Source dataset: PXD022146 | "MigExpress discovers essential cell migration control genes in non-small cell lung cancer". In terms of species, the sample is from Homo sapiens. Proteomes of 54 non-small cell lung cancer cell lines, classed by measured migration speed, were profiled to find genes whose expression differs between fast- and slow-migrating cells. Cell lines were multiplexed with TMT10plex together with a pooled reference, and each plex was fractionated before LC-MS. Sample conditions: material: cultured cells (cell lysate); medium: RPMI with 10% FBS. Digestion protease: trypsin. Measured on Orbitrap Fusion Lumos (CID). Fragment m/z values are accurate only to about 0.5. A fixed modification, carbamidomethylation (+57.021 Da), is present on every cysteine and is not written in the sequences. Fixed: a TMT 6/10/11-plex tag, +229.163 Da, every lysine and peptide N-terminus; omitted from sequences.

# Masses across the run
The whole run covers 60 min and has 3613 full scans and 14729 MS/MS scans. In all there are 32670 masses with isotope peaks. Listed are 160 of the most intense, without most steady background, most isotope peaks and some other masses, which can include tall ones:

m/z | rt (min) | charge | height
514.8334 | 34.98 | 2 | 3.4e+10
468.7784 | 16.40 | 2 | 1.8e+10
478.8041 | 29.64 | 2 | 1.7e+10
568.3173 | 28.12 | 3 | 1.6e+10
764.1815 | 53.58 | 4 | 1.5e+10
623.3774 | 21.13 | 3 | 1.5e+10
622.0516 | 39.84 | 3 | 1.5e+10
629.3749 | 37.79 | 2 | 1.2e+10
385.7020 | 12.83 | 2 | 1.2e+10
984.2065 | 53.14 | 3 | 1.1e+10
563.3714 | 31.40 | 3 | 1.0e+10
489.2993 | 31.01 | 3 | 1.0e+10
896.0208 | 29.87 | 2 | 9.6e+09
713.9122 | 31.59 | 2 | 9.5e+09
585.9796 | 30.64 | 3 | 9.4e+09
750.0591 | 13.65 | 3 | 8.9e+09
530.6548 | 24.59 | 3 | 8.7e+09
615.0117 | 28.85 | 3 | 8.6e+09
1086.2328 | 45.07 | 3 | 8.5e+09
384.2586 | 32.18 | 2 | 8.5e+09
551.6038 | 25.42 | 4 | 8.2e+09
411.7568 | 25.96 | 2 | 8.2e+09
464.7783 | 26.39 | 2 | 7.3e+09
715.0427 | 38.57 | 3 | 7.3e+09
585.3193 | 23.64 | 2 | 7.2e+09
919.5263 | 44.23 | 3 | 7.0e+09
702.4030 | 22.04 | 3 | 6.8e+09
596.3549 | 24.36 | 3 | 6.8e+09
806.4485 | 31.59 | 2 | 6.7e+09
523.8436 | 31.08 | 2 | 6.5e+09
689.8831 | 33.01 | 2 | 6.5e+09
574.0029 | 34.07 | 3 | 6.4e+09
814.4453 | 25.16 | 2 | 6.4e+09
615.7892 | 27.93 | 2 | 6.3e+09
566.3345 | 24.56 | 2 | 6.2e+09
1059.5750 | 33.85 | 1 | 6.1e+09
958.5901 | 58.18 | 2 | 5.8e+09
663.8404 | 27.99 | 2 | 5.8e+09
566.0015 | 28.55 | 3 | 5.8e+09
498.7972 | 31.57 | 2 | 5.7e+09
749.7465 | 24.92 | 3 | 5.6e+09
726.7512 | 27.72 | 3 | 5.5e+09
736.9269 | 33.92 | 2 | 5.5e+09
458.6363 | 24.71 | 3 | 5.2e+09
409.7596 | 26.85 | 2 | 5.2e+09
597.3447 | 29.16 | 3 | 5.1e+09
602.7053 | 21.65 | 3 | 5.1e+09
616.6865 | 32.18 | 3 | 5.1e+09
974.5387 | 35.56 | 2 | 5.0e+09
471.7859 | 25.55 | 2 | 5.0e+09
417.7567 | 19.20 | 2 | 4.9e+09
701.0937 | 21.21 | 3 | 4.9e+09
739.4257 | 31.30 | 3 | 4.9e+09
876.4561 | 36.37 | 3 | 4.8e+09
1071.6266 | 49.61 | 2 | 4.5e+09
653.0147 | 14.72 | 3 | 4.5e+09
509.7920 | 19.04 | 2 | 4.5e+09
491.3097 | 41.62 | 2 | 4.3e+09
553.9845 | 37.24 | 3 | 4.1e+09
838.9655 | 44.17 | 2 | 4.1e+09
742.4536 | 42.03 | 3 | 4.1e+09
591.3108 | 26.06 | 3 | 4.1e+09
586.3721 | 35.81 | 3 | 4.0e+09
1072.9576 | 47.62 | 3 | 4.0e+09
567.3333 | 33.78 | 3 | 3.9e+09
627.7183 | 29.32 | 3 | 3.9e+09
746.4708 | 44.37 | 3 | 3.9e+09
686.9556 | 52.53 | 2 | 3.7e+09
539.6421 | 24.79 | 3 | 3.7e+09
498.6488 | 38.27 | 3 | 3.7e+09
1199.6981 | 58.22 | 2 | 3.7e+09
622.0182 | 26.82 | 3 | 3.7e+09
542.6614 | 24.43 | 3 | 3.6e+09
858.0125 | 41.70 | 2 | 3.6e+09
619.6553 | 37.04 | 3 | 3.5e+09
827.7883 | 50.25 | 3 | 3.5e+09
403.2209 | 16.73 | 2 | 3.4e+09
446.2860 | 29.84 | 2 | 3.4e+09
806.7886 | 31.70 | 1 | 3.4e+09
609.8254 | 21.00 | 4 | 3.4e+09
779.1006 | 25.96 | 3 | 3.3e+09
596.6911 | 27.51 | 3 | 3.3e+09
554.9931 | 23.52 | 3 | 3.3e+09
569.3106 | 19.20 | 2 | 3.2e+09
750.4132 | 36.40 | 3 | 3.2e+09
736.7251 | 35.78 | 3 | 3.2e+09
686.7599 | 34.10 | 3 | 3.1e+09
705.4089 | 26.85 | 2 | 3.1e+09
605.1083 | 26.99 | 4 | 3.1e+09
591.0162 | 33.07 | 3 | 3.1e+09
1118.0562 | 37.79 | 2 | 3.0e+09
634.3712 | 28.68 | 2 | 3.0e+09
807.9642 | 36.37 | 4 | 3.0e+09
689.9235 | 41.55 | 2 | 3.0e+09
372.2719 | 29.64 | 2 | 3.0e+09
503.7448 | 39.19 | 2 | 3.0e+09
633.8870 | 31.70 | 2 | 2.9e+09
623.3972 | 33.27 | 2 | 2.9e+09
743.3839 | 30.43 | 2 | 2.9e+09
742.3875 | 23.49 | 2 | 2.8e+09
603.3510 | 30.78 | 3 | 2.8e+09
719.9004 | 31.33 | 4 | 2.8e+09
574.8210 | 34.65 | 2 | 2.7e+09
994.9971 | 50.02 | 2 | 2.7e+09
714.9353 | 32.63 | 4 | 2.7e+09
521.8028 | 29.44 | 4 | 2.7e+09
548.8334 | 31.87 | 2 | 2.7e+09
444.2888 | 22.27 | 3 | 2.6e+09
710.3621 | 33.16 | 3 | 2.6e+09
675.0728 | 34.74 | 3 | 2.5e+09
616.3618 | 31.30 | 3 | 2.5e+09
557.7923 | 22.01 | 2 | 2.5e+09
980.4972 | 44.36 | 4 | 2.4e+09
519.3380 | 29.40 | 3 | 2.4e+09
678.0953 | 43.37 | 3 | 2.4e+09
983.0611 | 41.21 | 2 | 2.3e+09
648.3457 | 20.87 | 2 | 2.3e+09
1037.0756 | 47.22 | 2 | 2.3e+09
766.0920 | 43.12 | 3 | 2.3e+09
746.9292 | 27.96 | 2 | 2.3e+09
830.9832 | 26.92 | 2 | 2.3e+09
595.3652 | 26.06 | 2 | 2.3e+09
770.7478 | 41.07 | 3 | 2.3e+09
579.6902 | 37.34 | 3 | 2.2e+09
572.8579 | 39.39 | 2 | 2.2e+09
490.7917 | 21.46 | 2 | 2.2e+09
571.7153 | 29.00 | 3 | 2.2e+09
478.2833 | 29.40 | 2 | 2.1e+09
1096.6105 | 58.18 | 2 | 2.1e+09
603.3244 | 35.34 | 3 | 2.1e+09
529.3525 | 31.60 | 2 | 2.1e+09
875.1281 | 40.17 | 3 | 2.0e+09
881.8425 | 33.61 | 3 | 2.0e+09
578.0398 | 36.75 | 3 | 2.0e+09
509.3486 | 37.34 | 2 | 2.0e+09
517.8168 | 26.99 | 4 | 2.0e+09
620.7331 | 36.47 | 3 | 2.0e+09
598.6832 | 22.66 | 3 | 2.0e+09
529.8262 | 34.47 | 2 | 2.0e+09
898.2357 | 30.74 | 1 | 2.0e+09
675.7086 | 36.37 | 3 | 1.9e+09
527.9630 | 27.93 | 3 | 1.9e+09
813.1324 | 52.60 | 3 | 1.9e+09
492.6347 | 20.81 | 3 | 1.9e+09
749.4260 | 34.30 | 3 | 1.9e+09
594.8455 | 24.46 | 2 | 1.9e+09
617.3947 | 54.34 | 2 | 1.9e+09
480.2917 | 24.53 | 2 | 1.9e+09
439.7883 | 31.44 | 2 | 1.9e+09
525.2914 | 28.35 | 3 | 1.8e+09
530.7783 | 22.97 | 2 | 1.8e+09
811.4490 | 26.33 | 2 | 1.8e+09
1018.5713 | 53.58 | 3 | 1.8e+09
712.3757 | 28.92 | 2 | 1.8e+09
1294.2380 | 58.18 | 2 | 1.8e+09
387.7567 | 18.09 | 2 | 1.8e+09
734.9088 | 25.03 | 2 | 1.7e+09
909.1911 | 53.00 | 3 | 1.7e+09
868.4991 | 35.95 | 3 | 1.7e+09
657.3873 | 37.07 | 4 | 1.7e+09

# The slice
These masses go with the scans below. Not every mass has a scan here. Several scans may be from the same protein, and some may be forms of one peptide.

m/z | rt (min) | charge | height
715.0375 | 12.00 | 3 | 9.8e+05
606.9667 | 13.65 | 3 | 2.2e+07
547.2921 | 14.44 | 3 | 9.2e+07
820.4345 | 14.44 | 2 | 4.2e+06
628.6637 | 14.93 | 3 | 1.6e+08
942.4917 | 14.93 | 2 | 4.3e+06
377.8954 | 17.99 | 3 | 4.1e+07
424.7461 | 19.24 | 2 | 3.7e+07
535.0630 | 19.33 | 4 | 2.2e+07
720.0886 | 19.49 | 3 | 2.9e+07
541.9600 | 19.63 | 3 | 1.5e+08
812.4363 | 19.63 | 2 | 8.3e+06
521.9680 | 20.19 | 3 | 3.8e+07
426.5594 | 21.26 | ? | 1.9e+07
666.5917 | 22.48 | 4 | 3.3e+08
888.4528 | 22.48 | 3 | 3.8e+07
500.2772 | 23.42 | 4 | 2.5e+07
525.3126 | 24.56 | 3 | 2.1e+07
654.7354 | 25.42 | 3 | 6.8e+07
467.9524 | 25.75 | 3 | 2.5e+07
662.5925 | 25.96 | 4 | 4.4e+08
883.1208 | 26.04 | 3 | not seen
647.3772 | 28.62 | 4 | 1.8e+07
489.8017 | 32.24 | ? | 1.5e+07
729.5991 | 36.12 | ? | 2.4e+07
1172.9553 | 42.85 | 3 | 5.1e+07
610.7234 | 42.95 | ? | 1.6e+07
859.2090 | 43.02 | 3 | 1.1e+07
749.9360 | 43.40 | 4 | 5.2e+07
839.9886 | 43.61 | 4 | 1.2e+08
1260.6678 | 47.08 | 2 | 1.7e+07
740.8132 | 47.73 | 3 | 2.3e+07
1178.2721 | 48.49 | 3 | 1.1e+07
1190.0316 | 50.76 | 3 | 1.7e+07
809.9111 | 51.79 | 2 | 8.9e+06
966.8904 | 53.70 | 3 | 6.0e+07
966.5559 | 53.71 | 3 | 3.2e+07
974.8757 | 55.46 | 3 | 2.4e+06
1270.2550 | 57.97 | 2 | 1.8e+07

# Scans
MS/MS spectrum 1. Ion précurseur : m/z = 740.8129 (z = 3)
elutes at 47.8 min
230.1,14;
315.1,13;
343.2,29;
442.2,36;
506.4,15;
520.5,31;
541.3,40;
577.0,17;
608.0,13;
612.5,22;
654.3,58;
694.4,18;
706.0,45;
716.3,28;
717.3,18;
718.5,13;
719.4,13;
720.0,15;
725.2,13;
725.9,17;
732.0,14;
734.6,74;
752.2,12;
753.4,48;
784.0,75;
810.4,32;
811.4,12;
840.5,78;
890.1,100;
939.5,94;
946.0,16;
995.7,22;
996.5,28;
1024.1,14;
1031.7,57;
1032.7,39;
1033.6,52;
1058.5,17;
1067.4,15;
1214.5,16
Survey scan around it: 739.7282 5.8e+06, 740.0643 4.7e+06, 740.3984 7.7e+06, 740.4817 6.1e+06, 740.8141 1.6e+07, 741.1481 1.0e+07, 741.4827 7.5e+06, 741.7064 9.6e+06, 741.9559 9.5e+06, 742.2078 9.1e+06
Rank 1: LVVLVGPVGVGLNELKR [confident]
Protein: MAGUK p55 subfamily member 7 (MPP7, Q5T2T1)
Interpreted peaks:
315.1: a_1
343.2: b_1
442.2: b_2
541.3: b_3
608.0: y_9^2+
654.3: b_4
706.0: y_11^2+
725.9: y_12-NH3^2+ or y_12-H2O^2+
734.6: y_12^2+
753.4: b_5
784.0: y_13^2+
810.4: b_6
811.4: b_6 isotope
840.5: y_14^2+
890.1: y_15^2+
939.5: y_16^2+
1024.1: b_16^2+
1058.5: y_7
1214.5: y_9

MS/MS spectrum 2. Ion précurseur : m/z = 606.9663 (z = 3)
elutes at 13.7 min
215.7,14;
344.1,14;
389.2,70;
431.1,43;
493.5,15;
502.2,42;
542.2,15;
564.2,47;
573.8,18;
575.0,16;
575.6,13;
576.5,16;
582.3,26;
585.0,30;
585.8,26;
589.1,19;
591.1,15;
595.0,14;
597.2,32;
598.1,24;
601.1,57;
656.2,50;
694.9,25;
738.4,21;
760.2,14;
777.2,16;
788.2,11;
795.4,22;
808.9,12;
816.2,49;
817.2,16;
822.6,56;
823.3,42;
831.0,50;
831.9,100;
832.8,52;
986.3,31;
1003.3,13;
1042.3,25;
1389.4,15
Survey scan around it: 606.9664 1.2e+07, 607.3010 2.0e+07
Rank 1: NSPQCPESMEVRR [confident]
Protein: Lipopolysaccharide-responsive and beige-like anchor protein (LRBA, P50851)
Interpreted peaks:
215.7: y_3^2+
344.1: b_1
389.2: y_6^2+
431.1: b_2
502.2: y_8^2+
542.2: y_4-NH3
582.3: y_9^2+
601.1: parent-H2O^3+
656.2: b_4
694.9: y_11^2+
738.4: y_12^2+
777.2: y_6
788.2: a_5
816.2: b_5
817.2: b_5 isotope
822.6: b_12^2+
1003.3: y_8
1042.3: b_7
1389.4: b_10

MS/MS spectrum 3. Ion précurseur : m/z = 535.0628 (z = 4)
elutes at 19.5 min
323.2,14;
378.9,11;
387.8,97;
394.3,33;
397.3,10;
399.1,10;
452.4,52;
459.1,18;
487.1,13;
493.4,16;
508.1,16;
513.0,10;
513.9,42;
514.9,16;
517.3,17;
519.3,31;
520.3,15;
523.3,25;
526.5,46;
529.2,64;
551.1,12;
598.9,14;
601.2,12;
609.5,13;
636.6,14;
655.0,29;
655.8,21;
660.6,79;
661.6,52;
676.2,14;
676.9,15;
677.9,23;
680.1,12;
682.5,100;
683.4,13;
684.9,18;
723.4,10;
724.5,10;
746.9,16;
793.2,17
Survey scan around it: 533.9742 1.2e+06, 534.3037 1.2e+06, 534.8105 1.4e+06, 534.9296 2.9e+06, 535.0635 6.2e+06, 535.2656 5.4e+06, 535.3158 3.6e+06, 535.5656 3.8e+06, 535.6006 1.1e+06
Rank 1: no reliable match

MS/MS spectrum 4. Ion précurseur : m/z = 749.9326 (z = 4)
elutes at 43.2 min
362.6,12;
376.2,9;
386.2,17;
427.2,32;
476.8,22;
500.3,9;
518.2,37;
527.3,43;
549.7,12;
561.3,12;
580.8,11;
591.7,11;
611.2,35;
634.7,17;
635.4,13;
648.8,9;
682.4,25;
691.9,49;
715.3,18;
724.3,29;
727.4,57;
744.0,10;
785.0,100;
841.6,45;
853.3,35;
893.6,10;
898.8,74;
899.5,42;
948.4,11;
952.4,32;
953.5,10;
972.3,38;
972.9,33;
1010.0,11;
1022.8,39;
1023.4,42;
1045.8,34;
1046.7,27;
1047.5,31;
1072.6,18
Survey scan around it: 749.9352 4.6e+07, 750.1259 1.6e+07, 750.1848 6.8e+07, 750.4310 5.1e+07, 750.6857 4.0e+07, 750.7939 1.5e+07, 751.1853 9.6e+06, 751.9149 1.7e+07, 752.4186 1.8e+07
Rank 1: unknown

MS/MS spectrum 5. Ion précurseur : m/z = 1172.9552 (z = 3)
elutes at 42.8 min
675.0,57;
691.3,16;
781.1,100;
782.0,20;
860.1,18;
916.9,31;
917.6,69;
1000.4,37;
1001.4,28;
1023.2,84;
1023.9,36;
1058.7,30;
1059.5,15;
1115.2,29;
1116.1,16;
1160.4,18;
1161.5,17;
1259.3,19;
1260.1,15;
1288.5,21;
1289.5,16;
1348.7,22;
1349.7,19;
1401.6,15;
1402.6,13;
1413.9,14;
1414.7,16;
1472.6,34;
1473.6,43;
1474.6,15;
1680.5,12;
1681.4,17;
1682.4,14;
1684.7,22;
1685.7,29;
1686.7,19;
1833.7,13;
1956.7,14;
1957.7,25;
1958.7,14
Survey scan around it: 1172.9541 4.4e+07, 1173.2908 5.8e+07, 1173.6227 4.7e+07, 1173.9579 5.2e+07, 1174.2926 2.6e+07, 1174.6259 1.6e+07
Rank 1: GSIVLKYEPDSANPDALQCPIVLCGWR [probable]
Protein: RNA cytosine C(5)-methyltransferase NSUN2 (NSUN2, Q08J23)
Interpreted peaks:
675.0: b_8^2+
691.3: y_5
781.1: b_10^2+
860.1: b_12^2+
916.9: b_13^2+
1000.4: y_8
1001.4: y_8 isotope
1023.2: b_15^2+
1058.7: b_16^2+
1115.2: b_17^2+
1160.4: y_9
1259.3: b_19^2+
1288.5: y_10
1289.5: y_10 isotope
1348.7: b_8
1349.7: b_8 isotope
1401.6: y_11
1402.6: y_11 isotope
1413.9: b_22^2+
1472.6: y_12
1684.7: y_14
1956.7: y_17

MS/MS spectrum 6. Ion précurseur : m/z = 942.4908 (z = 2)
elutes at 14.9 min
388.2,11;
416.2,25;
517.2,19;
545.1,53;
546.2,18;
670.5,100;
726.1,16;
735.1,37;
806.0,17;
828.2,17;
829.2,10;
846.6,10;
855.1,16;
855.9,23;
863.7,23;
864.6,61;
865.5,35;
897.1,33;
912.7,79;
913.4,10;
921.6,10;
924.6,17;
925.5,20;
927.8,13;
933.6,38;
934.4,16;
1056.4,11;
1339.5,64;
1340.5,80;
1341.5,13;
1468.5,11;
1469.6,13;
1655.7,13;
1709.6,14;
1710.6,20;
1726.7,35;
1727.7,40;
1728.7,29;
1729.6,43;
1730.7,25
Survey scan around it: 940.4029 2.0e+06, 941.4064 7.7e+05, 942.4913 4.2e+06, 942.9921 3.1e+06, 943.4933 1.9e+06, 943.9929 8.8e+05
Rank 1: GEEPGKSCGYSVR [probable]
Protein: ATP-dependent RNA helicase A (DHX9, Q08211)
Interpreted peaks:
388.2: a_2
416.2: b_2
517.2: a_3
545.1: b_3
546.2: b_3 isotope
670.5: y_10^2+
735.1: y_11^2+
806.0: b_11^2+
828.2: y_7
829.2: y_7 isotope
933.6: parent-H2O^2+
934.4: parent-NH3^2+
1056.4: b_6
1339.5: y_10
1468.5: y_11
1709.6: b_12

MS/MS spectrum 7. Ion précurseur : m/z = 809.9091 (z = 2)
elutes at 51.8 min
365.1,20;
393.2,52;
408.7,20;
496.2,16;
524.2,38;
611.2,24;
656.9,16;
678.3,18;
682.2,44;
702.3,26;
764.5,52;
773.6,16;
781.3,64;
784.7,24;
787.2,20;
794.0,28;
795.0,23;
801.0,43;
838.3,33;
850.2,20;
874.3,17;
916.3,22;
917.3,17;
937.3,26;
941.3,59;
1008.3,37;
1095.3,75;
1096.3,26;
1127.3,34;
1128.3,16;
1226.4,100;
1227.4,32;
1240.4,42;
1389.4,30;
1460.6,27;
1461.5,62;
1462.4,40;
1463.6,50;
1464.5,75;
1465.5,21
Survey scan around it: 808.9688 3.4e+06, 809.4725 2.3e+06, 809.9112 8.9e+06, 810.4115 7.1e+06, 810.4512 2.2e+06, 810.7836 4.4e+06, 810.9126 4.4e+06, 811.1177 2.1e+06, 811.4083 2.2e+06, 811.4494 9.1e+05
Rank 1: YMSAVCWLFGR [confident]
Protein: Sialate O-acetylesterase (SIAE, Q9HAT2)
Interpreted peaks:
365.1: a_1
393.2: b_1
496.2: a_2
524.2: b_2
611.2: b_3
678.3: y_5
682.2: b_4
781.3: b_5
801.0: parent-H2O^2+
838.3: y_6
937.3: y_7
941.3: b_6
1008.3: y_8
1095.3: y_9
1096.3: y_9 isotope
1127.3: b_7
1128.3: b_7 isotope
1226.4: y_10
1227.4: y_10 isotope
1240.4: b_8

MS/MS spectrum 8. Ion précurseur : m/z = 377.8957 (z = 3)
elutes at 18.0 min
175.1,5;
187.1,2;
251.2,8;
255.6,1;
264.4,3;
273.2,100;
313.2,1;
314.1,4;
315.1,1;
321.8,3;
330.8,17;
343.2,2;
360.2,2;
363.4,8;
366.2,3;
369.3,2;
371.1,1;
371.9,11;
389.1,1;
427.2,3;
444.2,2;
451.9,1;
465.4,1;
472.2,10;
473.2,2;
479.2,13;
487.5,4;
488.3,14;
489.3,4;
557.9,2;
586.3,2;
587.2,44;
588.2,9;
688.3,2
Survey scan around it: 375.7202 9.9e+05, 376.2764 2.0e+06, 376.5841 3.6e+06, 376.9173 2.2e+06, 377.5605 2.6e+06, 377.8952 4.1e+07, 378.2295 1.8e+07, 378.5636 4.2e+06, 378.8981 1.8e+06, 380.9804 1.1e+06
Rank 1: LEDTIRR [possible]; or IEDTLRR [possible]
Protein: Coiled-coil domain-containing protein 124 (CCDC124, Q96CT7) (or a close relative)
Interpreted peaks under the best match:
175.1: y_1
273.2: y_4^2+
314.1: y_2-NH3
330.8: y_5^2+
343.2: b_1
371.9: parent-H2O^3+
427.2: y_3-NH3
472.2: b_2
473.2: b_2 isotope
479.2: b_6^2+
587.2: b_3
588.2: b_3 isotope
688.3: b_4

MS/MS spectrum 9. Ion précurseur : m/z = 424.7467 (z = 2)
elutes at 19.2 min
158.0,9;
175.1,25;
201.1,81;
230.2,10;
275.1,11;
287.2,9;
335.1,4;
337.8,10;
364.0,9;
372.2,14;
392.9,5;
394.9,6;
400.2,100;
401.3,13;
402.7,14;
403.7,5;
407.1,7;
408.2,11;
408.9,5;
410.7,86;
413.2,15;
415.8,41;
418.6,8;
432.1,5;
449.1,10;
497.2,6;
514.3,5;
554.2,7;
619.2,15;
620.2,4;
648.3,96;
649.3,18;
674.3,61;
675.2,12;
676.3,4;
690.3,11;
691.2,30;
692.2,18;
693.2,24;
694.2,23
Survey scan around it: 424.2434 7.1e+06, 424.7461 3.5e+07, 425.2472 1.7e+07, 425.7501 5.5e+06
Rank 1: unassigned

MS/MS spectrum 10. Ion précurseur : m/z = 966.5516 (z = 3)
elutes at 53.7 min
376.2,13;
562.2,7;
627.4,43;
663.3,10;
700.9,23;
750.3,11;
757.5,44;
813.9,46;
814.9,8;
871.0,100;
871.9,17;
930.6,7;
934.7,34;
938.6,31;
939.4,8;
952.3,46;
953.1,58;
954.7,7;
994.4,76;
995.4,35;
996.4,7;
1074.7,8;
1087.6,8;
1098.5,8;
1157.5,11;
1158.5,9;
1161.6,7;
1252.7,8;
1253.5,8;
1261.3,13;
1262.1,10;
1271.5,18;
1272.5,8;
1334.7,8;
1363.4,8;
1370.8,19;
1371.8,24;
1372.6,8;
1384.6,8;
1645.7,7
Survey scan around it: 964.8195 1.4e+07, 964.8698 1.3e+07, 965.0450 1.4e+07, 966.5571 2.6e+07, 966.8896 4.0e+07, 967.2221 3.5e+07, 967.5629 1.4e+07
Rank 1: FSIFGKDFLLNYPFSTSVK [confident]
Protein: Serine protease 23 (PRSS23, O95084)
Interpreted peaks:
376.2: y_1
562.2: y_3
627.4: b_7^2+
663.3: y_4
700.9: b_8^2+
750.3: y_5
757.5: b_9^2+
813.9: b_10^2+
871.0: b_11^2+
952.3: b_12^2+
994.4: y_7
995.4: y_7 isotope
1074.7: b_14^2+
1087.6: y_15^2+
1157.5: y_8
1158.5: y_8 isotope
1161.6: y_16^2+
1253.5: b_7 or y_9-H2O
1261.3: y_18^2+
1271.5: y_9
1272.5: y_9 isotope
1384.6: y_10

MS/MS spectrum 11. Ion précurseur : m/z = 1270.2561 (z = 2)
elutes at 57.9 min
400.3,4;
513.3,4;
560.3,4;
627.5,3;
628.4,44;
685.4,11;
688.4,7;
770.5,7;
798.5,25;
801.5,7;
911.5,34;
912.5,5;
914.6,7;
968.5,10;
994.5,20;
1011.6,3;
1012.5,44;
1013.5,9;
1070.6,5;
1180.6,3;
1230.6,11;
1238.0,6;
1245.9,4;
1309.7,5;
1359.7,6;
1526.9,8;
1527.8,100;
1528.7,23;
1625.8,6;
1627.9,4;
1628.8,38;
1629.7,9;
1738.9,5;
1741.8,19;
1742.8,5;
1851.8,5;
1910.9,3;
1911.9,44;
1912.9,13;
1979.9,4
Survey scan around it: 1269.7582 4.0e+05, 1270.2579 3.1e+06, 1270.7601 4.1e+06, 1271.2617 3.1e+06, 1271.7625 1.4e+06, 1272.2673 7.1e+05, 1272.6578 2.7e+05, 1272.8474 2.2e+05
Rank 1: AVLDGLLTPAECGVLLQLAK [confident]
Protein: Prolyl 3-hydroxylase 3 (P3H3, Q8IVL6)
Interpreted peaks:
400.3: b_2
513.3: b_3
560.3: y_3
628.4: b_4
685.4: b_5
688.4: y_4
770.5: a_6
798.5: b_6
801.5: y_5
911.5: b_7
912.5: b_7 isotope
914.6: y_6
994.5: b_8-H2O
1012.5: b_8
1070.6: y_8
1180.6: b_10
1230.6: y_9
1309.7: b_11
1359.7: y_10
1526.9: b_13
1527.8: y_12
1528.7: y_12 isotope
1625.8: b_14
1628.8: y_13
1629.7: y_13 isotope
1738.9: b_15
1741.8: y_14
1742.8: y_14 isotope
1851.8: b_16
1911.9: y_16
1912.9: y_16 isotope

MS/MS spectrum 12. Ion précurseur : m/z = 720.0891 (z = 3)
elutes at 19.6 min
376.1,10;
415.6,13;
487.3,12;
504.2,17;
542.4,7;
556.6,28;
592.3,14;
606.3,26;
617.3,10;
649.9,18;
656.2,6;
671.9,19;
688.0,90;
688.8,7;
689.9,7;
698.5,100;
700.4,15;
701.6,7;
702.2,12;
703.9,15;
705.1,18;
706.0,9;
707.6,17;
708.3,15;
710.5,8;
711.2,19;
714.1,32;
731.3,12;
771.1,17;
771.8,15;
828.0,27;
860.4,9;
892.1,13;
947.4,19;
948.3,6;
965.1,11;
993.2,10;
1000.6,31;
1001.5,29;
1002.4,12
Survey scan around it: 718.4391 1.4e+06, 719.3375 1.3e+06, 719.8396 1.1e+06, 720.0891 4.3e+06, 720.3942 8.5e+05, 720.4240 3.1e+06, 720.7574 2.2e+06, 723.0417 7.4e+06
Rank 1: NKEGPQVSENLQK [confident]
Protein: Nuclear receptor coactivator 7 (NCOA7, Q8NI08)
Interpreted peaks:
376.1: y_1
415.6: b_3^2+
504.2: y_2
556.6: b_6^2+
606.3: b_7^2+
617.3: y_3
649.9: b_8^2+
731.3: y_4
771.8: b_10^2+
828.0: b_11^2+
860.4: y_5
892.1: b_12^2+
947.4: y_6
948.3: y_6 isotope

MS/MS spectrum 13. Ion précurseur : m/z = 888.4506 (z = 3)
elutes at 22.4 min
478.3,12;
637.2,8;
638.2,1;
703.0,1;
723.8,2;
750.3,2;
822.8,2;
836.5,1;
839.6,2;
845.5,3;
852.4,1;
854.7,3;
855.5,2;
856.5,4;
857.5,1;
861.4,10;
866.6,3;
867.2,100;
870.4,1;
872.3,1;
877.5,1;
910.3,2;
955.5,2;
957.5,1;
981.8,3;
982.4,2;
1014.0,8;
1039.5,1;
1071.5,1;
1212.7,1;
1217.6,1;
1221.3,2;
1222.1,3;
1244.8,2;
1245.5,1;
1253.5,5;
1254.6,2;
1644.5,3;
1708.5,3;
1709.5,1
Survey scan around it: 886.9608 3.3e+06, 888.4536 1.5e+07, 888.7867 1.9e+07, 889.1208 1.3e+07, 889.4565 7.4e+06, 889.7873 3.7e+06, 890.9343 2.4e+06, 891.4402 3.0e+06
Rank 1: YEDICPSTHNM(ox)DVPNIKR [probable]
Protein: Eukaryotic translation initiation factor 5A-1 (EIF5A, P63241) (or a close relative)
Interpreted peaks:
478.3: y_6^2+
637.2: b_3
638.2: b_3 isotope
750.3: b_4
854.7: b_12^2+
856.5: y_5
857.5: y_5 isotope
910.3: b_5
955.5: y_6
1014.0: y_15^2+
1217.6: y_8
1708.5: b_12
1709.5: b_12 isotope

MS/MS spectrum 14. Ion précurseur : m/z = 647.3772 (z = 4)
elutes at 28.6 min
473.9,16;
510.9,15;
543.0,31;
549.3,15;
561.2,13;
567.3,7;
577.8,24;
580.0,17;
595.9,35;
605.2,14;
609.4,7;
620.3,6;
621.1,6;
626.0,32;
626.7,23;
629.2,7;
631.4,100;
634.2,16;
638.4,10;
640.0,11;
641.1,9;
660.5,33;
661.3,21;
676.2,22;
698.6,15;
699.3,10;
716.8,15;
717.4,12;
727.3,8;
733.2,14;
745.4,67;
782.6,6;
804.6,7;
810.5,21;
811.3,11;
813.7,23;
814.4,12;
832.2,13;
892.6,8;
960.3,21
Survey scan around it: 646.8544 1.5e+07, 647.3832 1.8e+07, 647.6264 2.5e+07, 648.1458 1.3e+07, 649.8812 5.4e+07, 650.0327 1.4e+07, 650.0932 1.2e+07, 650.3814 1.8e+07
Rank 1: SEDTAVQHGLEGLSISKK [confident]
Protein: Interferon-induced protein with tetratricopeptide repeats 3 (IFIT3, O14879)
Interpreted peaks:
510.9: y_5^2+
543.0: y_11^3+
549.3: b_8^2+
561.2: b_3
567.3: y_6^2+
577.8: b_9^2+
595.9: y_7^2+
634.2: b_10^2+
660.5: y_8^2+
698.6: b_11^2+
716.8: y_9^2+
727.3: b_12^2+
733.2: b_5
745.4: y_10^2+
813.7: y_11^2+
832.2: b_6
960.3: b_7

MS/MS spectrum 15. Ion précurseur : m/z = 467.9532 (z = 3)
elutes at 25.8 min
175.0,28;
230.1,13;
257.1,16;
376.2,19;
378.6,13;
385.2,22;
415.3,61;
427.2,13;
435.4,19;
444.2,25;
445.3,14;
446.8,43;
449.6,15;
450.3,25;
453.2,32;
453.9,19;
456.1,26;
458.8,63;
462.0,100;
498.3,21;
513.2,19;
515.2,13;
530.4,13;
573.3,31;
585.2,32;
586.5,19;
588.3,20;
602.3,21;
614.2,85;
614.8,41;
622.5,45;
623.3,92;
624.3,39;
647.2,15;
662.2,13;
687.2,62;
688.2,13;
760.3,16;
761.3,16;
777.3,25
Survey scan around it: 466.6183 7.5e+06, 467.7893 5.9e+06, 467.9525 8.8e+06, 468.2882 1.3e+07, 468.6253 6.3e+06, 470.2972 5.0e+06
Rank 1: LTENLSALRR [confident]
Protein: Protein bicaudal D homolog 2 (BICD2, Q8TD16)
Interpreted peaks:
175.0: y_1
415.3: y_7^2+
427.2: y_3-NH3 or b_2-NH3
444.2: y_3 or b_2
462.0: parent-H2O^3+
498.3: y_4-NH3
515.2: y_4
530.4: y_9^2+
573.3: b_3
602.3: y_5
614.2: b_9^2+
687.2: b_4
688.2: b_4 isotope

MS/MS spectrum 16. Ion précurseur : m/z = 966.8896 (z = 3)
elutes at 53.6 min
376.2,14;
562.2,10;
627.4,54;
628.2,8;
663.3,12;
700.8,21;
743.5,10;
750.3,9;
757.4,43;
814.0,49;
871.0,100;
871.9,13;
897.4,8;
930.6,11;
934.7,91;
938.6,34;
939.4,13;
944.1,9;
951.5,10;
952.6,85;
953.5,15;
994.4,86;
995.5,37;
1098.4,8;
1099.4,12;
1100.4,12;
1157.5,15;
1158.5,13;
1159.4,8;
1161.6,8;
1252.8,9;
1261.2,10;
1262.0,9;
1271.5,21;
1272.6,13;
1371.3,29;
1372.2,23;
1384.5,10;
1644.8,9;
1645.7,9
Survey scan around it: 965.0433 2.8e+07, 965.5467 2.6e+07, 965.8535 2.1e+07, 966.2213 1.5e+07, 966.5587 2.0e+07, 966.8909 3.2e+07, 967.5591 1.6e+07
Rank 1: FSIFGKDFLLNYPFSTSVK selected as M+1 [confident]
Protein: Serine protease 23 (PRSS23, O95084)
Interpreted peaks:
376.2: y_1
562.2: y_3
627.4: b_7^2+
663.3: y_4
700.8: b_8^2+
750.3: y_5
757.4: b_9^2+
814.0: b_10^2+
871.0: b_11^2+
897.4: y_6
952.6: b_12^2+
994.4: y_7
995.5: y_7 isotope
1157.5: y_8
1158.5: y_8 isotope
1161.6: y_16^2+
1252.8: b_18-H2O^2+ or y_18-NH3^2+
1261.2: y_18^2+
1271.5: y_9
1272.6: y_9 isotope
1384.5: y_10
1644.8: y_12
1645.7: y_12 isotope

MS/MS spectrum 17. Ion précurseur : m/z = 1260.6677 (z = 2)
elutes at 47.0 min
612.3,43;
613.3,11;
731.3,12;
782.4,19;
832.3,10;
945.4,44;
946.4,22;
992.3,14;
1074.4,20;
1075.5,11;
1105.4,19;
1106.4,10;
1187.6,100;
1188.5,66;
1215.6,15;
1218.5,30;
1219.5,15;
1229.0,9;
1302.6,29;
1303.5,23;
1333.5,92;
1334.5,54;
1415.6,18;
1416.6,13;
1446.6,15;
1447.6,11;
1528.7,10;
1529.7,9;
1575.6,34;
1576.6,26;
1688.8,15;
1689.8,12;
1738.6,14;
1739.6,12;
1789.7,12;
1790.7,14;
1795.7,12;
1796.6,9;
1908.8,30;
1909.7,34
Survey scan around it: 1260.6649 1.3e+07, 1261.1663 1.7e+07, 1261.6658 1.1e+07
Rank 1: NVCQTCLLDLEYGLPIQVR [confident]
Protein: Pre-mRNA-splicing factor RBM22 (RBM22, Q9NW64)
Interpreted peaks:
612.3: y_5
613.3: y_5 isotope
731.3: b_4
782.4: y_7
832.3: b_5
945.4: y_8
946.4: y_8 isotope
992.3: b_6
1074.4: y_9
1075.5: y_9 isotope
1105.4: b_7
1106.4: b_7 isotope
1187.6: y_10
1188.5: y_10 isotope
1218.5: b_8
1219.5: b_8 isotope
1302.6: y_11
1303.5: y_11 isotope
1333.5: b_9
1334.5: b_9 isotope
1415.6: y_12
1416.6: y_12 isotope
1446.6: b_10
1447.6: b_10 isotope
1528.7: y_13
1529.7: y_13 isotope
1575.6: b_11
1576.6: b_11 isotope
1688.8: y_14
1689.8: y_14 isotope
1738.6: b_12
1739.6: b_12 isotope
1789.7: y_15
1790.7: y_15 isotope
1795.7: b_13
1796.6: b_13 isotope
1908.8: b_14
1909.7: b_14 isotope

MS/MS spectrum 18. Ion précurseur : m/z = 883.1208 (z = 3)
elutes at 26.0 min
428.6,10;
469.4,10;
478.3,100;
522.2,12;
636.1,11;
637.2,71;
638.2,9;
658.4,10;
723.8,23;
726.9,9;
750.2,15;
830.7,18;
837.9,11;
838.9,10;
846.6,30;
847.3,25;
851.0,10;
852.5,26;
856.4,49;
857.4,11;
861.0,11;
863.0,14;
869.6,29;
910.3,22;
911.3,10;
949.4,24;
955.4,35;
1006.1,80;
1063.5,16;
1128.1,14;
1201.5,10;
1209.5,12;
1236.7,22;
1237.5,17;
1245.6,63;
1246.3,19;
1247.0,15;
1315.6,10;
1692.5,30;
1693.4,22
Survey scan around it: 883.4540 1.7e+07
Compared with scan 13, this peptide measures about 15.99 Da lighter. Recurring here: scan 13's b_3, b_4, b_5, y_5, y_6 and y_6^2+. Moved by the same mass, divided by the ion's charge: scan 13's b_12 to 1692.5, b_12^2+ to 846.6, y_8 to 1201.5, y_15^2+ to 1006.1.
Rank 1: YEDICPSTHNMDVPNIKR [confident]
Protein: Eukaryotic translation initiation factor 5A-1 (EIF5A, P63241) (or a close relative)
Interpreted peaks:
428.6: y_5^2+
478.3: y_6^2+
522.2: b_2
637.2: b_3
638.2: b_3 isotope
658.4: y_9^2+
723.8: b_10^2+
726.9: y_10^2+
750.2: b_4
837.9: b_12-H2O^2+
846.6: b_12^2+
856.4: y_5
857.4: y_5 isotope
869.6: y_13^2+
910.3: b_5
911.3: b_5 isotope
949.4: y_14^2+
955.4: y_6
1006.1: y_15^2+
1063.5: y_16^2+
1128.1: y_17^2+
1201.5: y_8
1315.6: y_9
1692.5: b_12
1693.4: b_12 isotope

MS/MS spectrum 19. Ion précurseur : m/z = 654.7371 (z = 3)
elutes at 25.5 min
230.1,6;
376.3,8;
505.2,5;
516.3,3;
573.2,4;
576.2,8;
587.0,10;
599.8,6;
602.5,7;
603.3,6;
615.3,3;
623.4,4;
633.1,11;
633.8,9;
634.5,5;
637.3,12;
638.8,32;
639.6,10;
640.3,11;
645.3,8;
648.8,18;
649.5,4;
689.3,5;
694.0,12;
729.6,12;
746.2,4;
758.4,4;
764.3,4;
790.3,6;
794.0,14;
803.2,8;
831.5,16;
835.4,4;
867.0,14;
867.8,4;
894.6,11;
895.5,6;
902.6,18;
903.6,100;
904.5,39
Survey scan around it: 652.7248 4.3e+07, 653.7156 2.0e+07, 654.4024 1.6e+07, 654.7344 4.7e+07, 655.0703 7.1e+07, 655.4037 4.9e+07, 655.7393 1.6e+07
Rank 1: AGGTEIGKTLAEK [confident]
Protein: Zinc finger Ran-binding domain-containing protein 2 (ZRANB2, O95218)
Interpreted peaks:
376.3: y_1
505.2: y_2
516.3: b_4
576.2: y_3
587.0: b_8^2+
637.3: b_9^2+
645.3: b_5
648.8: parent-H2O^3+
689.3: y_4
694.0: b_10^2+
729.6: b_11^2+
758.4: b_6
790.3: y_5
794.0: b_12^2+ or y_11-H2O^2+
803.2: y_11^2+
831.5: y_12^2+

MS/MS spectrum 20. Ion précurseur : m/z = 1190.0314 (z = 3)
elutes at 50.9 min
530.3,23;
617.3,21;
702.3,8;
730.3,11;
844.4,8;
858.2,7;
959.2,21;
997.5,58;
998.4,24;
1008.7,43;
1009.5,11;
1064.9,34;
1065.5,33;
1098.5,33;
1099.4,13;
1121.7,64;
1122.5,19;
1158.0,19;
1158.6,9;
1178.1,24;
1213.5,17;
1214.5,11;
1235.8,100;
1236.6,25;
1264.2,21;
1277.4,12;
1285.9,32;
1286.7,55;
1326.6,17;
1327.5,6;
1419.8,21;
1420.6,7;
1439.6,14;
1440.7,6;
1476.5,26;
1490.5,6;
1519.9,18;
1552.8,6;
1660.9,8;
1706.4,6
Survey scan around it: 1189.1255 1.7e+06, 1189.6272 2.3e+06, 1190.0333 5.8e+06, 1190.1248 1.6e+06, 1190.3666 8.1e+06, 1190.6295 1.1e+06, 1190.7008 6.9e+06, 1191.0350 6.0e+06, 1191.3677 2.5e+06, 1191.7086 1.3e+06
Rank 1: CQALGVITEKETQVILLDTPGIISPGK [confident]
Protein: GTPase Era, mitochondrial (ERAL1, O75616)
Interpreted peaks:
530.3: y_3
617.3: y_4
702.3: b_4
730.3: y_5
844.4: b_11^2+
858.2: b_6
959.2: b_13^2+
997.5: y_8
998.4: y_8 isotope
1008.7: b_14^2+
1064.9: b_15^2+
1098.5: y_9
1099.4: y_9 isotope
1121.7: b_16^2+
1178.1: b_17^2+
1213.5: y_10
1214.5: y_10 isotope
1235.8: b_18^2+
1286.7: b_19^2+
1326.6: y_11
1327.5: y_11 isotope
1419.8: b_22^2+
1439.6: y_12
1440.7: y_12 isotope
1476.5: b_23^2+
1490.5: y_24^2+
1519.9: b_24^2+
1552.8: y_13

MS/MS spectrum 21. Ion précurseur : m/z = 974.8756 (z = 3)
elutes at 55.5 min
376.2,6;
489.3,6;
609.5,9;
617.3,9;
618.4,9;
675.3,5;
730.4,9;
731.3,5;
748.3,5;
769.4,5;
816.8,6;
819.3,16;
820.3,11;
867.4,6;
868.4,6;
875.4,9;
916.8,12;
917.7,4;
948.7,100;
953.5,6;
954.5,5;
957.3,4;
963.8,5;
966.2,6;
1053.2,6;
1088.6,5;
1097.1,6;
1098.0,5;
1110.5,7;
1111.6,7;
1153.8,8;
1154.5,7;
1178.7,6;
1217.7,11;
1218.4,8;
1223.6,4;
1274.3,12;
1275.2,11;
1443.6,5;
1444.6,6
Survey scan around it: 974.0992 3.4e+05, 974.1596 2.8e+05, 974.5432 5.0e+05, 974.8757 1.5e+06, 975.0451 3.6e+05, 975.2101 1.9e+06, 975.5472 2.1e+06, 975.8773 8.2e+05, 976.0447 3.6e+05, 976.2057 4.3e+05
Rank 1: IQNYAPAFTMLGYLNEHLQLK [confident]
Protein: Superkiller complex protein 3 (SKIC3, Q6PGP7)
Interpreted peaks:
376.2: y_1
489.3: y_2
617.3: y_3
730.4: y_4
731.3: y_4 isotope
748.3: b_4
819.3: b_5
867.4: y_5
963.8: b_15^2+
1097.1: b_17^2+
1110.5: y_7
1153.8: b_18^2+
1217.7: b_19^2+ or y_19-H2O^2+
1223.6: y_8
1274.3: b_20^2+
1443.6: y_10

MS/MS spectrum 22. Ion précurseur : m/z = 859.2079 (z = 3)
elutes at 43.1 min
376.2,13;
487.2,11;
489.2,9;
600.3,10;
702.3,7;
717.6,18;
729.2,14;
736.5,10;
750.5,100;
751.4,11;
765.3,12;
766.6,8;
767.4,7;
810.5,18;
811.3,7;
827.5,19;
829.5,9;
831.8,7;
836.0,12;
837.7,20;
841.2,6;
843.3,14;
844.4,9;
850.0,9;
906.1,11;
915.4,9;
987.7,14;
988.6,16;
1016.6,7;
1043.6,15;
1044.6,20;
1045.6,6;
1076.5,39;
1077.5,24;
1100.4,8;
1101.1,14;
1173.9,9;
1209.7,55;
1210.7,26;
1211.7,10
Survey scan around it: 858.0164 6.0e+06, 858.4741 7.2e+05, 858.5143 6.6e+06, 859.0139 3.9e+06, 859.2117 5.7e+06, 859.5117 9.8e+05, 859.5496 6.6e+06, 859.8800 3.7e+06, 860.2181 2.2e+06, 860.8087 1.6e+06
Rank 1: GTVLEQVSVKPTLYIIK [confident]
Protein: Spindlin-4 (SPIN4, Q56A73)
Interpreted peaks:
376.2: y_1
487.2: b_3
489.2: y_2
600.3: b_4
717.6: y_8^2+
729.2: b_5
750.5: b_10^2+
765.3: y_4
810.5: y_10^2+
850.0: b_12^2+
906.1: b_13^2+
987.7: b_14^2+
988.6: y_13^2+
1043.6: b_8
1076.5: y_7
1077.5: y_7 isotope
1101.1: b_16^2+

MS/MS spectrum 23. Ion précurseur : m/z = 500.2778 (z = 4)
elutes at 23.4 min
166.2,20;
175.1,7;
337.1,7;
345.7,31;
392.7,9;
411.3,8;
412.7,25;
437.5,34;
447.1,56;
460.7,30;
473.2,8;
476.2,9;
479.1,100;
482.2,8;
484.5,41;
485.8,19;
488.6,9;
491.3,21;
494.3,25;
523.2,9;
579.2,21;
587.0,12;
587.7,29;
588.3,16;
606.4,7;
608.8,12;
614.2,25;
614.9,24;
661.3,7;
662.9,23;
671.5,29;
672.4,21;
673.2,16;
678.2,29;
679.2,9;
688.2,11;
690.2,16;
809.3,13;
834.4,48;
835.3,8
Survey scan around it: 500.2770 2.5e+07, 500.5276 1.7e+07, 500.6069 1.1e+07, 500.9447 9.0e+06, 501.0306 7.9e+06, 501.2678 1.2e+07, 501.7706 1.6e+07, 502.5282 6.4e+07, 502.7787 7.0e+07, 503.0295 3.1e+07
Rank 1: FVPDKEFSGSDRR [confident]
Protein: SNW domain-containing protein 1 (SNW1, Q13573)
Interpreted peaks:
166.2: y_2^2+
175.1: y_1
412.7: y_7^2+
437.5: y_9^3+
476.2: b_2 or y_10^3+
523.2: b_5^2+
588.3: b_6^2+
608.8: b_12^3+
661.3: b_7^2+
688.2: b_4
834.4: b_11^2+

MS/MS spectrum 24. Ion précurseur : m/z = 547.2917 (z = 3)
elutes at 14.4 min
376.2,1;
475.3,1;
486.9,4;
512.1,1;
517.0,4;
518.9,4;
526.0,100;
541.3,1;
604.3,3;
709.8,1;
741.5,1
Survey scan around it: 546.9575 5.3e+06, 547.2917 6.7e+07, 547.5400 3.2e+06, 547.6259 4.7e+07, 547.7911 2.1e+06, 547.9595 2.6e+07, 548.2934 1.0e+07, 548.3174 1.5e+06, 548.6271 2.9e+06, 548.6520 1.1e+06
Rank 1: M(ox)REVCDEVK [probable]
Protein: Serine hydroxymethyltransferase, mitochondrial (SHMT2, P34897)
Interpreted peaks:
518.9: b_6^2+
604.3: y_3

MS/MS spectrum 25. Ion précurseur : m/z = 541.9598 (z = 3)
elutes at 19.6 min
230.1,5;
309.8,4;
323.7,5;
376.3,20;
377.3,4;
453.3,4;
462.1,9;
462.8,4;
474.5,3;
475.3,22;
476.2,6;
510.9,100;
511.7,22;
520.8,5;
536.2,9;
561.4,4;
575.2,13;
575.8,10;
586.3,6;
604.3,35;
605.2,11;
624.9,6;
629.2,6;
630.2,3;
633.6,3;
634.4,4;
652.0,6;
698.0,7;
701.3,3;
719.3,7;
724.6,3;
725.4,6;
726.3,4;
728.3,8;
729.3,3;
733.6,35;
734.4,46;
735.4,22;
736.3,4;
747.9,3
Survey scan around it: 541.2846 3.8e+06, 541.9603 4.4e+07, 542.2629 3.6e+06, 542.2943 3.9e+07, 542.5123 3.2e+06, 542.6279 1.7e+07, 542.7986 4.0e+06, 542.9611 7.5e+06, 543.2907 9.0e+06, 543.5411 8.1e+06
Rank 1: MREVCDEVK [confident]
Protein: Serine hydroxymethyltransferase, mitochondrial (SHMT2, P34897)
Interpreted peaks:
376.3: y_1
377.3: y_1 isotope
453.3: b_5^2+
475.3: y_2
476.2: y_2 isotope
510.9: b_6^2+
536.2: parent-H2O^3+
575.2: b_7^2+
586.3: y_3-H2O
604.3: y_3
605.2: y_3 isotope
624.9: b_8^2+
629.2: b_3-NH3
630.2: b_3-NH3 isotope
719.3: y_4

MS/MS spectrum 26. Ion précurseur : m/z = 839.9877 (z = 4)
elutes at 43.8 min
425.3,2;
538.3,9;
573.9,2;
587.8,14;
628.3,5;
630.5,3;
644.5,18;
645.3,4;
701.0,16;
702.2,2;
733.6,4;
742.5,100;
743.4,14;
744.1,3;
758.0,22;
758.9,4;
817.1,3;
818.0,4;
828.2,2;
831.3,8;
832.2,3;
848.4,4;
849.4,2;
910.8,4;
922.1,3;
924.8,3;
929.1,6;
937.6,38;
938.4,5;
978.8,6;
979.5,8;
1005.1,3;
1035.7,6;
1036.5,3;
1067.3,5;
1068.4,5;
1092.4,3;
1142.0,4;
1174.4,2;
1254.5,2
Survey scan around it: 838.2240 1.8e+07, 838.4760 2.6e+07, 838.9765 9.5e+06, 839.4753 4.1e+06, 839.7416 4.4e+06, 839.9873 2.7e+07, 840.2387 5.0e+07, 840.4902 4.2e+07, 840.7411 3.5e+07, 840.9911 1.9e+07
Rank 1: DKFPEVIINFPDPAQKSDIVQLR [confident]
Protein: Vigilin (HDLBP, Q00341)
Interpreted peaks:
538.3: b_5^2+
587.8: b_6^2+
628.3: y_5
644.5: b_7^2+
701.0: b_8^2+
742.5: y_11^2+
758.0: b_9^2+
848.4: y_13^2+
922.1: y_14^2+
937.6: b_12^2+
979.5: y_15^2+
1035.7: y_16^2+
1092.4: y_17^2+

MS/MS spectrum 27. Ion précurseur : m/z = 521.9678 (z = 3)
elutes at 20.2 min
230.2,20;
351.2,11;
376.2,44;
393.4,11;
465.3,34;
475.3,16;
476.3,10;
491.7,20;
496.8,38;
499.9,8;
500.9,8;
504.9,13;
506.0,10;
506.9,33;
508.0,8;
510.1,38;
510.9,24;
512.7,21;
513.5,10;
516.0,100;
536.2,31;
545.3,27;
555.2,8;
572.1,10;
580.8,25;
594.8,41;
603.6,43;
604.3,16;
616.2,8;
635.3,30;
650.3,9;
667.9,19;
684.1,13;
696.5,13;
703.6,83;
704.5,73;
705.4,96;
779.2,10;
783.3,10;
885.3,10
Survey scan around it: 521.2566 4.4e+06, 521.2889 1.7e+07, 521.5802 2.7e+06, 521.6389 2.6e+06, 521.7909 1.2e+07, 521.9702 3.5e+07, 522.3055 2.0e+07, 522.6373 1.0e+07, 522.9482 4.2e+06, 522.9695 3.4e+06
Rank 1: ESVRVEVCK [probable]
Protein: VPS35 endosomal protein-sorting factor-like (VPS35L, Q7Z3J2)
Interpreted peaks:
351.2: b_4^2+
376.2: y_1
465.3: b_6^2+
510.1: y_6^2+
516.0: parent-H2O^3+
536.2: y_2
545.3: b_3
594.8: b_8^2+
603.6: y_8^2+
635.3: y_3

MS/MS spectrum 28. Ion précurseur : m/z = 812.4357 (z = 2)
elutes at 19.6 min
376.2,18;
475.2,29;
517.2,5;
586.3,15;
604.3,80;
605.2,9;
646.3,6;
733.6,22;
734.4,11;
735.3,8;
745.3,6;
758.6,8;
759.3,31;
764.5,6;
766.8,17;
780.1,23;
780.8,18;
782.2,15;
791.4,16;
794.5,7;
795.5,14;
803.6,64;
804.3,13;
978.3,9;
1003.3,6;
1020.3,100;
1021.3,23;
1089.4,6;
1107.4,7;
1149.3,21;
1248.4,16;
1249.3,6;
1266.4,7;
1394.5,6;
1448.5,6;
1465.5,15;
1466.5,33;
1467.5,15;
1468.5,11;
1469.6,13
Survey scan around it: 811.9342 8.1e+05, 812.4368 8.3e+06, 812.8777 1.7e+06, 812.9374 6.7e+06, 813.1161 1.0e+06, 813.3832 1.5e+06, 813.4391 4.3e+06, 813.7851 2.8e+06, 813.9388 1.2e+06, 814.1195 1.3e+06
The same neutral mass as scan 25, in a different charge state and at about the same time. The peaks in common include scan 25's y_1, y_2 and y_3.
Rank 1: MREVCDEVK [confident]
Protein: Serine hydroxymethyltransferase, mitochondrial (SHMT2, P34897)
Interpreted peaks:
376.2: y_1
475.2: y_2
517.2: b_2
586.3: y_3-H2O
604.3: y_3
605.2: y_3 isotope
646.3: b_3
745.3: b_4
803.6: parent-H2O^2+
804.3: parent-NH3^2+
978.3: y_6
1003.3: b_6-NH3
1020.3: b_6
1021.3: b_6 isotope
1089.4: y_7-H2O
1107.4: y_7
1149.3: b_7
1248.4: b_8
1249.3: b_8 isotope

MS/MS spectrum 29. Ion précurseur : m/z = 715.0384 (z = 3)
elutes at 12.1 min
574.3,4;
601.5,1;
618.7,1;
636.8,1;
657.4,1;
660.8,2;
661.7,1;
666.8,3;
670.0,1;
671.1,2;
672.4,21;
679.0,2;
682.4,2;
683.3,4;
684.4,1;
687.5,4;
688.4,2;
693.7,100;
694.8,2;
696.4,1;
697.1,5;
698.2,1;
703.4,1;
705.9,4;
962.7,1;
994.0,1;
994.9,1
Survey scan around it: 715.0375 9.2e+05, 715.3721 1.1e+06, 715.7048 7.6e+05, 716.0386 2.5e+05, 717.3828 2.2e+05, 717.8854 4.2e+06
Rank 1: VSASSKEPAM(ox)SM(ox)NSAR [possible]
Protein: WD repeat and HMG-box DNA-binding protein 1 (WDHD1, O75717), if the peptide is right
Interpreted peaks:
574.3: b_4

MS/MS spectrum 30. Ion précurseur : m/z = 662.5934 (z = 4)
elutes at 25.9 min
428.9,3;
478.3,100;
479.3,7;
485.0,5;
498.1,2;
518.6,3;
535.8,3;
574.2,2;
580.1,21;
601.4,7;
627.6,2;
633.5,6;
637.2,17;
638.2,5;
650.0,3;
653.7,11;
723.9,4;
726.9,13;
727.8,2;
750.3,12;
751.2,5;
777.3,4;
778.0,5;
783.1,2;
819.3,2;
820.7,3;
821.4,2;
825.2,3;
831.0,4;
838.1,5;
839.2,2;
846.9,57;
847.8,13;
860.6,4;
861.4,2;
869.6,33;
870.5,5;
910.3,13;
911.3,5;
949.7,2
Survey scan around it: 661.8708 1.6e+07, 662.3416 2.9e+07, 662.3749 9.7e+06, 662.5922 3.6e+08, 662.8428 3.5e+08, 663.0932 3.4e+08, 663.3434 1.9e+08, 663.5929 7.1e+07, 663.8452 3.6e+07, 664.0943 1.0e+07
Same neutral mass as scan 18, in a different charge state and at about the same time. The peaks in common include that scan's b_3, b_4, b_5, b_10^2+, b_12^2+, y_6^2+, y_10^2+ and y_13^2+.
Rank 1: YEDICPSTHNMDVPNIKR [confident]
Protein: Eukaryotic translation initiation factor 5A-1 (EIF5A, P63241) (or a close relative)
Interpreted peaks:
478.3: y_6^2+
580.1: y_13^3+
637.2: b_3
638.2: b_3 isotope
723.9: b_10^2+
726.9: y_10^2+
750.3: b_4
751.2: b_4 isotope
846.9: b_12^2+
869.6: y_13^2+
910.3: b_5
911.3: b_5 isotope

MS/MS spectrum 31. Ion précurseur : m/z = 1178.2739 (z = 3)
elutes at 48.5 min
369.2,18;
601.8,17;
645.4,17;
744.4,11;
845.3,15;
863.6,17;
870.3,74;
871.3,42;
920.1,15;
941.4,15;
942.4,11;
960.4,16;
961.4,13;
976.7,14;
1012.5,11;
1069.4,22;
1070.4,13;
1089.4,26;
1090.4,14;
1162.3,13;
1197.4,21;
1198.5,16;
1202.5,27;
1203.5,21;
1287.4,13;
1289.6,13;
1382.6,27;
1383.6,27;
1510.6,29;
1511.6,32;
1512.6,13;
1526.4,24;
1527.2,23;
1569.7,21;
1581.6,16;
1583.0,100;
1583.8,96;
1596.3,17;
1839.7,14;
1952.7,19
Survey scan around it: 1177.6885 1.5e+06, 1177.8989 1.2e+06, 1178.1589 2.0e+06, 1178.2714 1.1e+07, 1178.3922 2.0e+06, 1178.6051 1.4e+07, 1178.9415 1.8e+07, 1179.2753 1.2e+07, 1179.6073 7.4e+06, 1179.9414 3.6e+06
Rank 1: IASACLDELSCEFLLAGAGGAGAGAAPGPHLPPR [probable]
Protein: Ubiquitin-conjugating enzyme E2 Q1 (UBE2Q1, Q7Z7E8)
Interpreted peaks:
369.2: y_3
601.8: b_9^2+
645.4: b_10^2+
845.3: b_6
870.3: y_8
871.3: y_8 isotope
941.4: y_9
960.4: b_7
1012.5: y_10
1069.4: y_11
1070.4: y_11 isotope
1089.4: b_8
1090.4: b_8 isotope
1197.4: y_13
1198.5: y_13 isotope
1202.5: b_9
1203.5: b_9 isotope
1287.4: y_27^2+ or b_25-H2O^2+
1289.6: b_10
1382.6: y_16
1383.6: y_16 isotope
1510.6: y_18
1511.6: y_18 isotope
1526.4: b_30^2+
1581.6: y_19
1583.0: b_31^2+

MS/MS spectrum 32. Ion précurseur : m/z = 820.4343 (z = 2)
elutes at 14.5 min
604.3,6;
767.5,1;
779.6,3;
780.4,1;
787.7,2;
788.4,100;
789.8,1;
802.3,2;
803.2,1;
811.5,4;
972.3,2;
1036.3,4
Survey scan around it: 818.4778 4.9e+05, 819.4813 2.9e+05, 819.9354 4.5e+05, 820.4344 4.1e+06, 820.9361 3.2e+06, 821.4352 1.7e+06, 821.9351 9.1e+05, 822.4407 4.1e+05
Rank 1: M(ox)REVCDEVK [possible]
Protein: Serine hydroxymethyltransferase, mitochondrial (SHMT2, P34897), if the peptide is right
Interpreted peaks:
604.3: y_3
811.5: parent-H2O^2+
1036.3: b_6

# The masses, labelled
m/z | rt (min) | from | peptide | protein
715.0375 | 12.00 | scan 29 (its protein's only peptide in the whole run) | VSASSKEPAM(ox)SM(ox)NSAR (uncertain) | WDHD1, if the peptide is right (rests on one peptide)
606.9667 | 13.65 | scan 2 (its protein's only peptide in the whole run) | NSPQCPESMEVRR | LRBA (rests on one peptide)
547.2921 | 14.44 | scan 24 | M(ox)REVCDEVK | SHMT2
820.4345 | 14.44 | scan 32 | M(ox)REVCDEVK (uncertain) | SHMT2, if the peptide is right
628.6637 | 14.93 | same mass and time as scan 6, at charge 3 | GEEPGKSCGYSVR | DHX9
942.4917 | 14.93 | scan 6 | GEEPGKSCGYSVR | DHX9
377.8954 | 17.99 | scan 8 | LEDTIRR (I or L uncertain) | CCDC124 (or a close relative)
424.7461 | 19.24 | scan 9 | no label | -
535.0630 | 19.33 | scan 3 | no label | -
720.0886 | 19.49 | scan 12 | NKEGPQVSENLQK | NCOA7
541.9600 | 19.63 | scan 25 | MREVCDEVK | SHMT2
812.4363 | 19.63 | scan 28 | MREVCDEVK | SHMT2
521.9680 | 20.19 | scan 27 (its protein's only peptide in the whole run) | ESVRVEVCK | VPS35L (rests on one peptide)
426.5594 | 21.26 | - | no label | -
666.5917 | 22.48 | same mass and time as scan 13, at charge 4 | YEDICPSTHNM(ox)DVPNIKR | EIF5A (or a close relative)
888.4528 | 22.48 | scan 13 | YEDICPSTHNM(ox)DVPNIKR | EIF5A (or a close relative)
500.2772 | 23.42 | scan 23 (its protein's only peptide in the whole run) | FVPDKEFSGSDRR | SNW1 (rests on one peptide)
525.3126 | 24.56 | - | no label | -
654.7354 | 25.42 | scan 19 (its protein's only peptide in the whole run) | AGGTEIGKTLAEK | ZRANB2 (rests on one peptide)
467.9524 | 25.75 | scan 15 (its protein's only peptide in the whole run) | LTENLSALRR | BICD2 (rests on one peptide)
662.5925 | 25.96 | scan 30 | YEDICPSTHNMDVPNIKR | EIF5A (or a close relative)
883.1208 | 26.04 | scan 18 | YEDICPSTHNMDVPNIKR | EIF5A (or a close relative)
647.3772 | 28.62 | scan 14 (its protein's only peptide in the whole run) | SEDTAVQHGLEGLSISKK | IFIT3 (rests on one peptide)
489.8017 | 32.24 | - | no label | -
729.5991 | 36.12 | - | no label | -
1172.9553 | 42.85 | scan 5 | GSIVLKYEPDSANPDALQCPIVLCGWR | NSUN2
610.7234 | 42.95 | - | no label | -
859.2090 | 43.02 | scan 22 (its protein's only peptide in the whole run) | GTVLEQVSVKPTLYIIK | SPIN4 (rests on one peptide)
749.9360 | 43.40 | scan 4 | no label | -
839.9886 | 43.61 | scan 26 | DKFPEVIINFPDPAQKSDIVQLR | HDLBP
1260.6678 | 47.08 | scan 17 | NVCQTCLLDLEYGLPIQVR | RBM22
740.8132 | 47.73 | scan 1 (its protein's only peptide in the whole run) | LVVLVGPVGVGLNELKR | MPP7 (rests on one peptide)
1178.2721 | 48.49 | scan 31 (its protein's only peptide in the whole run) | IASACLDELSCEFLLAGAGGAGAGAAPGPHLPPR | UBE2Q1 (rests on one peptide)
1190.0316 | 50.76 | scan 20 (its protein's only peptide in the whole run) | CQALGVITEKETQVILLDTPGIISPGK | ERAL1 (rests on one peptide)
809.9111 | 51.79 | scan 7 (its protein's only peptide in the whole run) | YMSAVCWLFGR | SIAE (rests on one peptide)
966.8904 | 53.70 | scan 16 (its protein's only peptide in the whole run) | FSIFGKDFLLNYPFSTSVK selected as M+1 | PRSS23 (rests on one peptide)
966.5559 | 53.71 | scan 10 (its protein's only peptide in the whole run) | FSIFGKDFLLNYPFSTSVK | PRSS23 (rests on one peptide)
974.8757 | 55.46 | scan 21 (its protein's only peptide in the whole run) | IQNYAPAFTMLGYLNEHLQLK | SKIC3 (rests on one peptide)
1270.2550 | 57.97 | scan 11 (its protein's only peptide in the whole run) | AVLDGLLTPAECGVLLQLAK | P3H3 (rests on one peptide)